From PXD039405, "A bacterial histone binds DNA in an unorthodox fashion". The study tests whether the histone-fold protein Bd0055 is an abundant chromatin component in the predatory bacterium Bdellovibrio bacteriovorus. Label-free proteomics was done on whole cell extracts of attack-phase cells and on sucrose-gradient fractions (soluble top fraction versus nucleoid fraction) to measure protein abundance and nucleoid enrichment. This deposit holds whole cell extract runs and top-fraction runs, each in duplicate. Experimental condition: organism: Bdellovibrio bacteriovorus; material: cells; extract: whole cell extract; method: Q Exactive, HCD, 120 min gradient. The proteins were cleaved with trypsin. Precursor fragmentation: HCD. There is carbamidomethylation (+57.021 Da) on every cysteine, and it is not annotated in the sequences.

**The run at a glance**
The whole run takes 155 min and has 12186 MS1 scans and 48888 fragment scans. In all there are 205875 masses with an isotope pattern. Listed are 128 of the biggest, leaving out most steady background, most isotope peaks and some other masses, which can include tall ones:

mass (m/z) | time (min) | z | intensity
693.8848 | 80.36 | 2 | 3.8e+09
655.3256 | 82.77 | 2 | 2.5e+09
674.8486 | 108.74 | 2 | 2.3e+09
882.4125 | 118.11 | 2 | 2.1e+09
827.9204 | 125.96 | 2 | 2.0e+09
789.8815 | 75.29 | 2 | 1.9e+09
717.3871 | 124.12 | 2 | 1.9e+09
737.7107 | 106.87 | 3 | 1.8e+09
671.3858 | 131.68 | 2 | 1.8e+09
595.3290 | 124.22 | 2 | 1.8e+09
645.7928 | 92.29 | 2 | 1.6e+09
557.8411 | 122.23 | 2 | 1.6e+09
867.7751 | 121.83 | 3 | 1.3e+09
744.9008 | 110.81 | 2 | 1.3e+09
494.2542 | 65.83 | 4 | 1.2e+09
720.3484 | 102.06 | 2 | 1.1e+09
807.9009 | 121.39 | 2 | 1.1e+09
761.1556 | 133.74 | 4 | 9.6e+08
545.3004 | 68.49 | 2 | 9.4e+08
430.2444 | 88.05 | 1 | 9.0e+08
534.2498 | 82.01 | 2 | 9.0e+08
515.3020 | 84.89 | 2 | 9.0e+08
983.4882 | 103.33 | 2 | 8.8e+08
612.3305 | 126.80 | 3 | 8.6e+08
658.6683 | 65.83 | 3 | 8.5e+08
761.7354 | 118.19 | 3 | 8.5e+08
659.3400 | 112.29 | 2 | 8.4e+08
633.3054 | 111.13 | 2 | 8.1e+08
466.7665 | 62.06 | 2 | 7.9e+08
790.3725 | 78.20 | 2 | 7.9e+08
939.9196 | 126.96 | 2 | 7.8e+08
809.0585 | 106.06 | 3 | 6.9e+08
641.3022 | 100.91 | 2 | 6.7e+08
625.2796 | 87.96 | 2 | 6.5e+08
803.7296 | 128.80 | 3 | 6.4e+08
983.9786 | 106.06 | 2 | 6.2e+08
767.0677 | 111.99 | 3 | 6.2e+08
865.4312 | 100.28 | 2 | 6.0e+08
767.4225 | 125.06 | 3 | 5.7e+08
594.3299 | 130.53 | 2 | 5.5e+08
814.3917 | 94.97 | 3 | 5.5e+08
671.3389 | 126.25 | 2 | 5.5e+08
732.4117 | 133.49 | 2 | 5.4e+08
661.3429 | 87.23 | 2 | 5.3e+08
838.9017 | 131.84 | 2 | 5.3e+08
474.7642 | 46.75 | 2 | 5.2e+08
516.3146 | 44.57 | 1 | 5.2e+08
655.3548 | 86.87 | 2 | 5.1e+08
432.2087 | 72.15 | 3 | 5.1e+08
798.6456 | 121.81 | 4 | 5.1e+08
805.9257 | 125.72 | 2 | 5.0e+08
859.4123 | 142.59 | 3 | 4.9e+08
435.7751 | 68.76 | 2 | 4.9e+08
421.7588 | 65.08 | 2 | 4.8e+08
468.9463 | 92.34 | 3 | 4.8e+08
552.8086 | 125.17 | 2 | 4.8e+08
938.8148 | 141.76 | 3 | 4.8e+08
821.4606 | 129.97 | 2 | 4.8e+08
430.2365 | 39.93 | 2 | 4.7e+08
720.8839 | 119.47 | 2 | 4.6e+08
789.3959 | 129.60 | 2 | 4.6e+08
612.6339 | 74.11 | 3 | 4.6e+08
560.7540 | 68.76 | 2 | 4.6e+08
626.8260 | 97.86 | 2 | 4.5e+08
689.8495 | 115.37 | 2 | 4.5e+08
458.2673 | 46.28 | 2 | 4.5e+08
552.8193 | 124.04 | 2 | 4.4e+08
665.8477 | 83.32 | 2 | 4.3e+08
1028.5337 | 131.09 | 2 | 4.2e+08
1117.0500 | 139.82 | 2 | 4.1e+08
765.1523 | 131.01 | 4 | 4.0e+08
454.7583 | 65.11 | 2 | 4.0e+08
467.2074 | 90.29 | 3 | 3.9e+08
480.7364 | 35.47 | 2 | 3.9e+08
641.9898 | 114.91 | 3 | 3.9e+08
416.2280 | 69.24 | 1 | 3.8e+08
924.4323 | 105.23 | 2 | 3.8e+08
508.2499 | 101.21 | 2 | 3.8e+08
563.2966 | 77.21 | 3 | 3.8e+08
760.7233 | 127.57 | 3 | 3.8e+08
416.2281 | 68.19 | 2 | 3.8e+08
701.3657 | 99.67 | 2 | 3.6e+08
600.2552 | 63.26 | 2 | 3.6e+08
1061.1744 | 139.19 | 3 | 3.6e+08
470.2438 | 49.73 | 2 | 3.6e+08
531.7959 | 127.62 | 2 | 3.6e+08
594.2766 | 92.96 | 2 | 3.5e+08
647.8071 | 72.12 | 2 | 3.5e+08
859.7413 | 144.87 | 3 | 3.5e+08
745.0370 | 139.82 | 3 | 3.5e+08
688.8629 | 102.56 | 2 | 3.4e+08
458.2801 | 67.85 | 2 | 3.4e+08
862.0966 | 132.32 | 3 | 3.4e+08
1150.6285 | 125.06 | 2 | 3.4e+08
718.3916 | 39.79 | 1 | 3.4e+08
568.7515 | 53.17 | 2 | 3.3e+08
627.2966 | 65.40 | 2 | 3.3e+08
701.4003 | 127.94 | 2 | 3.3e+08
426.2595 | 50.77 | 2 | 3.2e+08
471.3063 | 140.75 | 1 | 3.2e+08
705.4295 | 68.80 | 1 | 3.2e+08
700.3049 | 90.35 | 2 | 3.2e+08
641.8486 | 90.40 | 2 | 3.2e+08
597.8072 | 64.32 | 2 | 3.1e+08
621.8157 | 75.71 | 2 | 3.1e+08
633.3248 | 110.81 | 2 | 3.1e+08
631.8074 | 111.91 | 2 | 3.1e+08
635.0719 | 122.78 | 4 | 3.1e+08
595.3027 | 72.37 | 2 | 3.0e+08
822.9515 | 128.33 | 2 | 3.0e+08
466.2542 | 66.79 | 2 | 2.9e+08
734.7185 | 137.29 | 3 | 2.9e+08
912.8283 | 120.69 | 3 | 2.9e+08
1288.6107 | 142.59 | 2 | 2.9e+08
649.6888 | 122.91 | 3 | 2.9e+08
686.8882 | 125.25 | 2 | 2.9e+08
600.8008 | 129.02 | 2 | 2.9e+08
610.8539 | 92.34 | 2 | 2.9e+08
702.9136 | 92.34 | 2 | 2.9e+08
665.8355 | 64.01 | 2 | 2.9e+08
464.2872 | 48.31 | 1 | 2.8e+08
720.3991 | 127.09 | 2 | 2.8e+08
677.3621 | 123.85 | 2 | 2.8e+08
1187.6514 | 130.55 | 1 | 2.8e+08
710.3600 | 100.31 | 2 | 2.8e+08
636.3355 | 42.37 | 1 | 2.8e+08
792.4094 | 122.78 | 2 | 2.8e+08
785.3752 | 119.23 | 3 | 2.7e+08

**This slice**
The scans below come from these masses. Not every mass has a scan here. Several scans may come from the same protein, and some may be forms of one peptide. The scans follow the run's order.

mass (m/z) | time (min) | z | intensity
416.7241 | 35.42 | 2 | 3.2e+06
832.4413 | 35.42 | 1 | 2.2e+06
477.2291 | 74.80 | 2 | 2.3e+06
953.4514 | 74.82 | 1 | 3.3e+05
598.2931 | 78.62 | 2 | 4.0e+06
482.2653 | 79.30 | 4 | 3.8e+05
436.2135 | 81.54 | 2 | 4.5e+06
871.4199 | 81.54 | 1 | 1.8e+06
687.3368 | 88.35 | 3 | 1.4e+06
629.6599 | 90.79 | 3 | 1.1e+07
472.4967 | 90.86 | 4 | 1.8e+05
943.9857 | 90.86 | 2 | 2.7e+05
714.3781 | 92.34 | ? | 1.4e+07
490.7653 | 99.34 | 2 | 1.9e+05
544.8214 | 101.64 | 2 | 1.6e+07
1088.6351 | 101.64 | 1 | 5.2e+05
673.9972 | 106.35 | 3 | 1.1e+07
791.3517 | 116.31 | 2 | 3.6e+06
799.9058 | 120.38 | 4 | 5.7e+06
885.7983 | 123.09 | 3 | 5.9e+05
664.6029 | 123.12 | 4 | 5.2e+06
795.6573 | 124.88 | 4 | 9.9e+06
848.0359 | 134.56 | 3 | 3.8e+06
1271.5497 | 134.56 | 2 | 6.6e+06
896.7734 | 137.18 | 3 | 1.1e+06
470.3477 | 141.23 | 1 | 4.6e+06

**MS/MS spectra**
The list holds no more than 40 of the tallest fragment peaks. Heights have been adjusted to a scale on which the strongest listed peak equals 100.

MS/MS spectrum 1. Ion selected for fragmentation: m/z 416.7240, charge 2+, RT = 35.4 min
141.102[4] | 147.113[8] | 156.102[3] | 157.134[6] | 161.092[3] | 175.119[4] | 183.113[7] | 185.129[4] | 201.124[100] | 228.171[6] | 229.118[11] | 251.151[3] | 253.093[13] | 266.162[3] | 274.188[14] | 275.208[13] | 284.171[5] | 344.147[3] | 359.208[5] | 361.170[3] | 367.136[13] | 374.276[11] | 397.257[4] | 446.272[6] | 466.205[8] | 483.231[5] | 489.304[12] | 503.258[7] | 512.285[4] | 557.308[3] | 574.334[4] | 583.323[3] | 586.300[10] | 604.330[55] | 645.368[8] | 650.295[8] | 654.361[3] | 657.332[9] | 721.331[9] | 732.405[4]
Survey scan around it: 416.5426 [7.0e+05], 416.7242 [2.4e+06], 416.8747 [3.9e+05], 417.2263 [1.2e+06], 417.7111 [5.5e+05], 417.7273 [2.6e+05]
Best hit: DLDDVKK
Confidence: 99%
Other contenders: none
Fragment annotation: 147.113: y1, 201.124: a2, 228.171: int VK, 229.118: b2, 275.208: y2, 344.147: b3, 359.208: y6++, 374.276: y3, 489.304: y4, 604.330: y5

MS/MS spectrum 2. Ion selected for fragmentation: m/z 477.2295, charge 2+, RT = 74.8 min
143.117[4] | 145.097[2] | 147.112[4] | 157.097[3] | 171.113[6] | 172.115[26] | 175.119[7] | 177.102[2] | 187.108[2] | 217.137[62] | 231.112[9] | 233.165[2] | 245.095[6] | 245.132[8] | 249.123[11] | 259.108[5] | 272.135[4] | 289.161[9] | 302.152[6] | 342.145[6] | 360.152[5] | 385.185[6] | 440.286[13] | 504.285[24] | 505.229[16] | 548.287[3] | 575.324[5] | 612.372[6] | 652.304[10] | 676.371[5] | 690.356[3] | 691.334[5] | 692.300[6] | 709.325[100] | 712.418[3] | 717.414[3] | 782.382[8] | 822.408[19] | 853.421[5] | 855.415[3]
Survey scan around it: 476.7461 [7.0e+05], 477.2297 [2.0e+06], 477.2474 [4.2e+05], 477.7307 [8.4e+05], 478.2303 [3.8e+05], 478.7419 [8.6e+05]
Best hit: MLGFSENR
Confidence: 99%
Other contenders: none
Fragment annotation: 143.117: int LG-CO, 171.113: int LG, 175.119: y1, 217.137: a2, 245.132: b2, 272.135: y2-NH3, 289.161: y2, 302.152: b3, 652.304: y5, 692.300: y6-NH3, 709.325: y6, 822.408: y7

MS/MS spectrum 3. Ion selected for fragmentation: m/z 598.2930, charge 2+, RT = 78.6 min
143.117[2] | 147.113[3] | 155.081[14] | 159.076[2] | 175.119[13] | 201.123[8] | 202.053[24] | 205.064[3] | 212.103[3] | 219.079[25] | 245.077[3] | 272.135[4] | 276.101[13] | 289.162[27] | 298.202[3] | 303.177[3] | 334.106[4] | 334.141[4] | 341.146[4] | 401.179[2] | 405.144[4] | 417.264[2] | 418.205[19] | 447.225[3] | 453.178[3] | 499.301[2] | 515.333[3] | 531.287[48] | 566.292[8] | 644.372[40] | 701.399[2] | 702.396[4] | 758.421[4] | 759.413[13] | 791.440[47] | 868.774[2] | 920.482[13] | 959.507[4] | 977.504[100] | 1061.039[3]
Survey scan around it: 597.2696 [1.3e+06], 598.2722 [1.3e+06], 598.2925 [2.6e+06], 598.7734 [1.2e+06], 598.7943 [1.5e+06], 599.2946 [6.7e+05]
Best hit: AM(+15.99)GEFIIENR
Confidence: 99%
Other contenders: none
Fragment annotation: 155.081: b2-CH4SO, 175.119: y1, 205.064: int M(+15.99)G, 212.103: b3-CH4SO, 219.079: b2, 272.135: y2-NH3, 276.101: b3, 289.162: y2, 334.106: int M(+15.99)GE, 334.141: int GEF, 341.146: b4-CH4SO, 401.179: y3-NH3, 405.144: b4, 418.205: y3, 447.225: int GEFI, 531.287: y4, 566.292: precursor-CH4SO++, 644.372: y5, 791.440: y6, 920.482: y7, 977.504: y8

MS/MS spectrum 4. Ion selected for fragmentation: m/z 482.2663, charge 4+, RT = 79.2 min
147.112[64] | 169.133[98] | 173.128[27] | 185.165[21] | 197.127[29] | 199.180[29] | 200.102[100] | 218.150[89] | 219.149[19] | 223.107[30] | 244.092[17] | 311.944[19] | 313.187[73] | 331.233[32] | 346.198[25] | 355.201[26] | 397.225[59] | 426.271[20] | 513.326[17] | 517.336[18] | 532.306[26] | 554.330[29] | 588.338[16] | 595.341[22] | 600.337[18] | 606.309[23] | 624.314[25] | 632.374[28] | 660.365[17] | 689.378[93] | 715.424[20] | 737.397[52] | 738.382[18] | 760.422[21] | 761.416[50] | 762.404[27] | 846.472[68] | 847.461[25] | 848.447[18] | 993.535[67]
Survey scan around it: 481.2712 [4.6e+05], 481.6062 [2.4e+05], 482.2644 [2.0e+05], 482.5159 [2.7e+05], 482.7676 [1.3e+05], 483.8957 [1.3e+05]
Best hit: none found

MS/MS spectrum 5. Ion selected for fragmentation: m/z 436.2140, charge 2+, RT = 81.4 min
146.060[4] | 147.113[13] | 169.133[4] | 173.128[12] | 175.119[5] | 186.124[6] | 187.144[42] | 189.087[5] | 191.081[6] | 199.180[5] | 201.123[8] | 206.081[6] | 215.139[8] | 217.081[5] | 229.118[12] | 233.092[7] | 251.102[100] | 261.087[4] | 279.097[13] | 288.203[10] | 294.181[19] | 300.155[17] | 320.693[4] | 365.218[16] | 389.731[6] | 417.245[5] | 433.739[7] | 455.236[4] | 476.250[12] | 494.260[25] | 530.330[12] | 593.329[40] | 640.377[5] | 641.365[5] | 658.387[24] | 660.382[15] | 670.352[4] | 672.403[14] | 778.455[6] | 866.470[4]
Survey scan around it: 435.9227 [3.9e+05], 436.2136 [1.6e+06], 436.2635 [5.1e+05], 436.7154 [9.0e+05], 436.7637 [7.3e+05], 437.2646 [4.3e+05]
Best hit: DYVEAFK
Confidence: 99%
Other contenders: none
Fragment annotation: 147.113: y1, 201.123: int VE-CO, 229.118: int VE, 251.102: a2, 261.087: b2-H2O, 279.097: b2, 294.181: y2, 300.155: int VEA, 365.218: y3, 476.250: y4-H2O, 494.260: y4, 593.329: y5

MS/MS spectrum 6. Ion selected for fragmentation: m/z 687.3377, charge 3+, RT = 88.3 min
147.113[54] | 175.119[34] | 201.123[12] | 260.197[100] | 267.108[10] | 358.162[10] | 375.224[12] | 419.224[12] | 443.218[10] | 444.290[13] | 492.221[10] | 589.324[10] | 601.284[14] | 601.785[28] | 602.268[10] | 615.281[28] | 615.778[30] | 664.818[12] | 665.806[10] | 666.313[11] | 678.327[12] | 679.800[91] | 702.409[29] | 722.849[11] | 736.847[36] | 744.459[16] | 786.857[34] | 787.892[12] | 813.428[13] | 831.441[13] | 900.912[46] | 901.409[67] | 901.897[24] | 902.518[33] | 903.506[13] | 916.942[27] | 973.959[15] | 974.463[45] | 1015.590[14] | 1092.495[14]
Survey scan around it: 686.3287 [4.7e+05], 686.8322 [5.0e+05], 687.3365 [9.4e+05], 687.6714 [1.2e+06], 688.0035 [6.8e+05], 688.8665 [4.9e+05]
Best hit: IDEENRFSTHELVDDLK
Confidence: 99%
Other contenders: none
Fragment annotation: 147.113: y1, 201.123: a2, 260.197: y2, 267.108: int HE, 358.162: b3, 375.224: y3, 589.324: y5, 615.281: b10++, 615.778: b10++ 13C, 679.800: b11++, 702.409: y6, 813.428: y7-H2O, 831.441: y7, 900.912: b15++, 901.409: b15++ 13C, 973.959: y16++, 1092.495: b9

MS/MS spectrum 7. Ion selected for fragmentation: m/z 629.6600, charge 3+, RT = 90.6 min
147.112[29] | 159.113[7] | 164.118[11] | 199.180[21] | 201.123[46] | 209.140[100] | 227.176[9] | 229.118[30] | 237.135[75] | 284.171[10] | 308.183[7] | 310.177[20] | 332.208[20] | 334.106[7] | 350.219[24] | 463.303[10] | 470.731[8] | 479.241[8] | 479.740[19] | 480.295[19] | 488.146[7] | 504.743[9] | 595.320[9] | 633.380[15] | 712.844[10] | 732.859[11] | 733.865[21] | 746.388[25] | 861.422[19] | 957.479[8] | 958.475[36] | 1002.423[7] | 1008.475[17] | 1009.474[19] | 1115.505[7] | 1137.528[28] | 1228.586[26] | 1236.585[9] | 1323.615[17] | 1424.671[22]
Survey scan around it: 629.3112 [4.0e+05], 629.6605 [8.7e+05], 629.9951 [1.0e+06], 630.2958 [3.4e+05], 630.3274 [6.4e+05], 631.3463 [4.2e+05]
Best hit: HVILTSVEFDHADIYK
Confidence: 99%
Other contenders: none
Fragment annotation: 147.112: y1, 199.180: int IL-CO, 201.123: int VE-CO, 209.140: a2, 227.176: int IL, 229.118: int VE, 237.135: b2, 310.177: y2, 332.208: b3-H2O, 350.219: b3, 463.303: b4, 504.743: y8++, 633.380: b6-H2O, 712.844: y12++, 732.859: b13++, 746.388: y6, 861.422: y7, 1008.475: y8, 1009.474: y8 13C, 1137.528: y9, 1236.585: y10, 1323.615: y11, 1424.671: y12

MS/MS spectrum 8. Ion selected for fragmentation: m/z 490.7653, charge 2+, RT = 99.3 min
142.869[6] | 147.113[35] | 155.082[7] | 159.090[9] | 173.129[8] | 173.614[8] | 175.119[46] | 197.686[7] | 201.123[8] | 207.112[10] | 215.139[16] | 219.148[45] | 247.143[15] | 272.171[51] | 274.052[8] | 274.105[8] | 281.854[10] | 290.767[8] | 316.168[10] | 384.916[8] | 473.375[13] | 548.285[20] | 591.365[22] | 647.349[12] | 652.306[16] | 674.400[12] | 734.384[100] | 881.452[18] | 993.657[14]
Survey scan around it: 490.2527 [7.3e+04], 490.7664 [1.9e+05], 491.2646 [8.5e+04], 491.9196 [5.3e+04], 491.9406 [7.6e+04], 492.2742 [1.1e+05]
Best hit: VFSVFEPR
Confidence: 99%
Other contenders: none
Fragment annotation: 175.119: y1, 219.148: a2, 247.143: b2, 272.171: y2, 316.168: b3-H2O, 548.285: y4, 647.349: y5, 734.384: y6, 881.452: y7

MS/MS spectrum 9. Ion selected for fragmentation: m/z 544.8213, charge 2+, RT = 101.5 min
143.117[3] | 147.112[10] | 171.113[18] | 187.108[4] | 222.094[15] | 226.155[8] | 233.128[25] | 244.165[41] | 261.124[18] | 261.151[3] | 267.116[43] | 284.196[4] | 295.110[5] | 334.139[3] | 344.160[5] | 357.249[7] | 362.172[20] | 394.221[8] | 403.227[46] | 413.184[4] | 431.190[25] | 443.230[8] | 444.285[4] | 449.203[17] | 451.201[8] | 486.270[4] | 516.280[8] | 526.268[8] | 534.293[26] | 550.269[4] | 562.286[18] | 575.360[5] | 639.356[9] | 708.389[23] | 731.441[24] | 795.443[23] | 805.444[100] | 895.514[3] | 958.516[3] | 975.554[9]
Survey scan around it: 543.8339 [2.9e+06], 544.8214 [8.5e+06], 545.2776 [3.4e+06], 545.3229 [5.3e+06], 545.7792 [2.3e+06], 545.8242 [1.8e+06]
Best hit: LGIPYTSLPK
Confidence: 99%
Other contenders: none
Fragment annotation: 143.117: a2, 147.112: y1, 171.113: b2, 226.155: y2-H2O, 233.128: int PY-CO, 244.165: y2, 261.124: int PY, 284.196: b3, 344.160: int PYT-H2O, 357.249: y3, 362.172: int PYT, 394.221: y7-H2O++, 403.227: y7++, 444.285: y4, 449.203: int PYTS, 562.286: int PYTSL, 708.389: y6, 805.444: y7, 958.516: y9-NH3, 975.554: y9

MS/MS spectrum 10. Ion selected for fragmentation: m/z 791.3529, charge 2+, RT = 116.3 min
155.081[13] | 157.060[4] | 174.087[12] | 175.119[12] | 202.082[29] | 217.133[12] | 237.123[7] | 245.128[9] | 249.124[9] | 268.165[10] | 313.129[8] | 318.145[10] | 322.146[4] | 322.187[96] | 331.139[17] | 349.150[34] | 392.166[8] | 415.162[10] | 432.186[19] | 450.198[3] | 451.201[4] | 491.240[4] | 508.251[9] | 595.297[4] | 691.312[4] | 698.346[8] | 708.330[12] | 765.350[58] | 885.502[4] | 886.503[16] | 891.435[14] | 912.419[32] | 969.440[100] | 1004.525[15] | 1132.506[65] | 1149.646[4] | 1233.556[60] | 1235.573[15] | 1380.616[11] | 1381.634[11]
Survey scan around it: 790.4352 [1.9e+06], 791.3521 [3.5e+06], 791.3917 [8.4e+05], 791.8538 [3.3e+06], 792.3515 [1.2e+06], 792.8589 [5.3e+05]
Best hit: NSFTYGFGAEADFR
Confidence: 99%
Other contenders: none
Fragment annotation: 174.087: a2, 175.119: y1, 202.082: b2, 249.124: int FT, 322.187: y2, 331.139: b3-H2O, 349.150: b3, 432.186: b4-H2O, 450.198: b4, 508.251: y4, 708.330: y6, 765.350: y7, 912.419: y8, 969.440: y9, 1132.506: y10, 1233.556: y11, 1380.616: y12

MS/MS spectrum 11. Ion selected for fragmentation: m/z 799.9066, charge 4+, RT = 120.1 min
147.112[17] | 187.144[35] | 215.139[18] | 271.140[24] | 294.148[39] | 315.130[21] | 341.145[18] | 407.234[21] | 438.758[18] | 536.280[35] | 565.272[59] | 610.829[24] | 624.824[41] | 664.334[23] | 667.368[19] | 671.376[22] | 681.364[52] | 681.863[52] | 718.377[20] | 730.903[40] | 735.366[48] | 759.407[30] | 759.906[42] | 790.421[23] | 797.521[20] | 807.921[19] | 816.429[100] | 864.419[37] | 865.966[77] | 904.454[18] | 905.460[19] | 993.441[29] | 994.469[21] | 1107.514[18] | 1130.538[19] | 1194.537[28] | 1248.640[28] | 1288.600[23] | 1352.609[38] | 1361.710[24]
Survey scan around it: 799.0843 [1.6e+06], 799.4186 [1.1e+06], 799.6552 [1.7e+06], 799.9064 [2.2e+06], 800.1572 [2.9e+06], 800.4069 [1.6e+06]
Best hit: AENLHPKPDFVIVGNVISASNEEAQELM(+15.99)K selected as M+1
Confidence: 99%
Other contenders: none
Fragment annotation: 147.112: y1, 271.140: int VGN, 294.148: y2, 315.130: b3, 407.234: y3, 536.280: y4, 565.272: b5, 624.824: b11++, 664.334: y5, 671.376: y6-CH4SO, 681.364: b12++, 681.863: b12++ 13C, 730.903: b13++, 735.366: y6, 759.407: b14++, 759.906: b14++ 13C, 790.421: b7, 807.921: b15-NH3++, 816.429: b15++, 864.419: y7, 865.966: b16++, 993.441: y8, 1107.514: y9, 1130.538: y10-CH4SO, 1194.537: y10, 1248.640: b11, 1288.600: y12-CH4SO, 1352.609: y12, 1361.710: b12

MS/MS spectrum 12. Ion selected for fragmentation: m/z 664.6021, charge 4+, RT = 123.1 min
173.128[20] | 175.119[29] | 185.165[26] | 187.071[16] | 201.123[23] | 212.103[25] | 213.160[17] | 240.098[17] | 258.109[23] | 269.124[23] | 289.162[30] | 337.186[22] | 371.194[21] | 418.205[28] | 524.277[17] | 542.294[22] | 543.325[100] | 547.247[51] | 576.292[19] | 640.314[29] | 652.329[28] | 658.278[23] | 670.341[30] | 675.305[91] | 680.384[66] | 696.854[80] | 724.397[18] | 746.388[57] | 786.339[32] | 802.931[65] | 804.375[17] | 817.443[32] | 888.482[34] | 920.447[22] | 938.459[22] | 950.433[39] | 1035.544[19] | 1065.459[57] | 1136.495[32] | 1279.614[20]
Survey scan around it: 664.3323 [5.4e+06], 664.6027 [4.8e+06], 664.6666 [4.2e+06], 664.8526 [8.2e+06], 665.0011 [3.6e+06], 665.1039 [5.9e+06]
Best hit: QEILGEPNGILVIEDFAHHPTAVR
Confidence: 99%
Other contenders: none
Fragment annotation: 175.119: y1, 185.165: int LV-CO, 187.071: int GE, 212.103: int PN, 213.160: int LV, 240.098: b2-H2O, 258.109: b2, 269.124: int PNG, 371.194: b3, 524.277: b5-NH3, 543.325: y5, 640.314: y11++, 652.329: b6-H2O, 670.341: b6, 680.384: y6, 696.854: y12++, 746.388: y13++, 802.931: y14++, 817.443: y7, 888.482: y8, 920.447: b9-H2O, 938.459: b9, 1035.544: y9, 1279.614: y11
Likely interfering peptide: VNNTLISLADFQQEENR (3+), giving 289.162: y2, 418.205: y3, 542.294: b5, 547.247: y4, 675.305: y5, 950.433: y7, 1065.459: y8, 1136.495: y9

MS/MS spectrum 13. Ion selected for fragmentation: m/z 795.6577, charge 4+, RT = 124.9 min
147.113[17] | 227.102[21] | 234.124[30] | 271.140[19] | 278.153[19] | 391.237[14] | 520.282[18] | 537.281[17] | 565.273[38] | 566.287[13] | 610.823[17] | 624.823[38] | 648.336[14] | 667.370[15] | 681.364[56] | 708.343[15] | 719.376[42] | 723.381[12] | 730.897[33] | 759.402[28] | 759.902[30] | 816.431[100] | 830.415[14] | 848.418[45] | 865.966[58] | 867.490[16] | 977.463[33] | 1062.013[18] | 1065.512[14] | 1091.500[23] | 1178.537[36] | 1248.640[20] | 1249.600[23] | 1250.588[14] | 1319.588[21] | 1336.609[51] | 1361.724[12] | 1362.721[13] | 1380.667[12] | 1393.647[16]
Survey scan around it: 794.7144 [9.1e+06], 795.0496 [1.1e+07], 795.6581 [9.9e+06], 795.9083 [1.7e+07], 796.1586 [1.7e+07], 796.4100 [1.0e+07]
Best hit: AENLHPKPDFVIVGNVISASNEEAQELMK
Confidence: 99%
Other contenders: none
Fragment annotation: 147.113: y1, 271.140: int VGN, 278.153: y2, 391.237: y3, 520.282: y4, 537.281: a5, 565.273: b5, 566.287: b10-H2O++, 624.823: b11++, 648.336: y5, 681.364: b12++, 719.376: y6, 730.897: b13++, 759.402: b14++, 759.902: b14++ 13C, 816.431: b15++, 830.415: y7-H2O, 848.418: y7, 865.966: b16++, 977.463: y8, 1091.500: y9, 1178.537: y10, 1248.640: b11, 1319.588: y12-NH3, 1336.609: y12, 1361.724: b12, 1362.721: b12 13C

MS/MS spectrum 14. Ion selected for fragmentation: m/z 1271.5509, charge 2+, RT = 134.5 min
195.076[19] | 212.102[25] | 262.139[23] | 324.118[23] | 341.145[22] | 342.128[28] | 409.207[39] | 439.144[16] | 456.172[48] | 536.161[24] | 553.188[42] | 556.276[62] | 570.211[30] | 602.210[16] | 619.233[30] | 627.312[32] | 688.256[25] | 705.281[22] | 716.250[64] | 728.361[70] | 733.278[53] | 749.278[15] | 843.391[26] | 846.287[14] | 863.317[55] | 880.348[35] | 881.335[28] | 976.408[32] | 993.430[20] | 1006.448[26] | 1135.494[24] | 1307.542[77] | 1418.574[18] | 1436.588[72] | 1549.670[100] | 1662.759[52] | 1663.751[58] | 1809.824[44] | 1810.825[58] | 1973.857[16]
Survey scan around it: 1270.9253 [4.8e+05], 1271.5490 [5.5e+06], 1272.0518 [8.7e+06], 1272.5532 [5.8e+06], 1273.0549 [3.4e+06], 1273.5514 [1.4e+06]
Best hit: NPEDNYFIIEGDEYDTAFFDK
Confidence: 99%
Other contenders: none
Fragment annotation: 195.076: b2-NH3, 212.102: b2, 262.139: y2, 324.118: b3-NH3, 341.145: b3, 342.128: int PED, 409.207: y3, 439.144: b4-NH3, 456.172: b4, 553.188: b5-NH3, 556.276: y4, 570.211: b5, 619.233: int PEDNY, 627.312: y5, 705.281: a6, 716.250: b6-NH3, 728.361: y6, 733.278: b6, 843.391: y7, 863.317: b7-NH3, 880.348: b7, 976.408: b8-NH3, 993.430: b8, 1006.448: y8, 1135.494: y9, 1307.542: y11, 1418.574: y12-H2O, 1436.588: y12, 1549.670: y13, 1662.759: y14, 1663.751: y14 13C, 1809.824: y15, 1810.825: y15 13C

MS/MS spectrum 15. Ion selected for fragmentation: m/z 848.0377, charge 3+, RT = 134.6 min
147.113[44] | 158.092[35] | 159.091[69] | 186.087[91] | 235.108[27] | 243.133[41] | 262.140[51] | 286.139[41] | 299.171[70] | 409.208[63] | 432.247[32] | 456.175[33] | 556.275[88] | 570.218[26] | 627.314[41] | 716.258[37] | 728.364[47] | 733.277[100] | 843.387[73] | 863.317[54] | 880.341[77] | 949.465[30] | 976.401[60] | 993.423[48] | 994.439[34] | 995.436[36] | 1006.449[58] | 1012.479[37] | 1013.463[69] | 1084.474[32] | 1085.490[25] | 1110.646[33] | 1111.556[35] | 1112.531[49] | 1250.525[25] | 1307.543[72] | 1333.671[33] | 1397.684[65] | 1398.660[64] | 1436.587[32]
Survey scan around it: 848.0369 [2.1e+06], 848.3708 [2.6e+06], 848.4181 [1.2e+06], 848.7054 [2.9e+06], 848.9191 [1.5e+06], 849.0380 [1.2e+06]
The same neutral mass as scan 14, in a different charge state and at about the same time. The peaks in common include that scan's y3, y4, y5, y6, y7, y8, y11 and y12.
Best hit: NPEDNYFIIEGDEYDTAFFDK
Confidence: 99%
Other contenders: none
Fragment annotation: 147.113: y1, 243.133: int IE, 262.140: y2, 409.208: y3, 456.175: b4, 556.275: y4, 570.218: b5, 627.314: y5, 716.258: b6-NH3, 728.364: y6, 733.277: b6, 843.387: y7, 863.317: b7-NH3, 880.341: b7, 976.401: b8-NH3, 993.423: b8, 1006.449: y8, 1250.525: y10, 1307.543: y11, 1436.587: y12

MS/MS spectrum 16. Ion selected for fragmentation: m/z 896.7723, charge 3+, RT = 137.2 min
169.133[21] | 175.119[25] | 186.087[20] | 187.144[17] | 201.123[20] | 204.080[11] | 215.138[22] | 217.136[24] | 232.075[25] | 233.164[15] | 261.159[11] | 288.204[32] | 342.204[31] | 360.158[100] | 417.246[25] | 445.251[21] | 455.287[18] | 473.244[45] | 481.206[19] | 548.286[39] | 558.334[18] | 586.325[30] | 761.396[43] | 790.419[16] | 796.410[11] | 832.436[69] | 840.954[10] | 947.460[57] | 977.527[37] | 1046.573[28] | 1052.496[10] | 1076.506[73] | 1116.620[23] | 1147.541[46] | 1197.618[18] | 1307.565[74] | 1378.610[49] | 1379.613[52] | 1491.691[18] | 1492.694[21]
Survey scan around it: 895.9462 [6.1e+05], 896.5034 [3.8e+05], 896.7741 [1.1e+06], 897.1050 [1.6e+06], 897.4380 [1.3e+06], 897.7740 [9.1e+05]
Best hit: LMDLLPENGTLLACAEDANVMELR
Confidence: 99%
Other contenders: none
Fragment annotation: 175.119: y1, 186.087: int AN, 187.144: int TL-CO, 204.080: int AC-CO, 215.138: int TL, 217.136: a2, 232.075: int AC, 288.204: y2, 342.204: int DLL, 360.158: b3, 417.246: y3, 445.251: a4, 473.244: b4, 548.286: y4, 558.334: a5, 586.325: b5, 761.396: y6, 832.436: y7, 947.460: y8, 1076.506: y9, 1147.541: y10, 1197.618: b11, 1307.565: y11, 1378.610: y12, 1379.613: y12 13C, 1491.691: y13, 1492.694: y13 13C

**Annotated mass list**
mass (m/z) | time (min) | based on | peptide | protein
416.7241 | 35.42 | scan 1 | DLDDVKK | mpl
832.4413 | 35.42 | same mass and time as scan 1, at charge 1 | DLDDVKK | mpl
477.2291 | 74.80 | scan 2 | MLGFSENR | mpl
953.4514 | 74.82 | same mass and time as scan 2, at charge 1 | MLGFSENR | mpl
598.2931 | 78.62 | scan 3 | AM(+15.99)GEFIIENR | mpl
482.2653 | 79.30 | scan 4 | unknown | -
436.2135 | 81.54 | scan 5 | DYVEAFK | mpl
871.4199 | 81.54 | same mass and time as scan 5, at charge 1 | DYVEAFK | mpl
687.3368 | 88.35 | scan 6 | IDEENRFSTHELVDDLK | mpl
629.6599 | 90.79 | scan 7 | HVILTSVEFDHADIYK | mpl
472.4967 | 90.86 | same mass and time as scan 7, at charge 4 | HVILTSVEFDHADIYK | mpl
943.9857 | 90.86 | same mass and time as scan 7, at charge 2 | HVILTSVEFDHADIYK | mpl
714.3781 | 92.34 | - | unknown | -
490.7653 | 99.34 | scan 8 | VFSVFEPR | mpl
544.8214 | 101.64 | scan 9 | LGIPYTSLPK | mpl
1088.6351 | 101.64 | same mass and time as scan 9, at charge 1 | LGIPYTSLPK | mpl
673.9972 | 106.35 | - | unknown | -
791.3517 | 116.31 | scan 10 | NSFTYGFGAEADFR | mpl
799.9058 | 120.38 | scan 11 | AENLHPKPDFVIVGNVISASNEEAQELM(+15.99)K selected as M+1 | mpl
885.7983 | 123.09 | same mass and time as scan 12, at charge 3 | QEILGEPNGILVIEDFAHHPTAVR | mpl
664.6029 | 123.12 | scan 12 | QEILGEPNGILVIEDFAHHPTAVR | mpl
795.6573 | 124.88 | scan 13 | AENLHPKPDFVIVGNVISASNEEAQELMK | mpl
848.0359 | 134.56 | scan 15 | NPEDNYFIIEGDEYDTAFFDK | mpl
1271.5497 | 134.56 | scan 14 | NPEDNYFIIEGDEYDTAFFDK | mpl
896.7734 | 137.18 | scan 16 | LMDLLPENGTLLACAEDANVMELR | mpl
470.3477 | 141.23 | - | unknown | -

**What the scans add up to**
- Scans 1, 2, 3, 5, 6, 7, 8, 9, 10, 11, 12, 13, 14, 15 and 16: 13 peptides of Mpl protein (mpl, Q6MLQ5). These scans cover residues 43-91, 137-157, 168-190, 195-218, 225-238, 285-292, 307-330, 345-352, 364-370 and 386-402 of its 451 residues.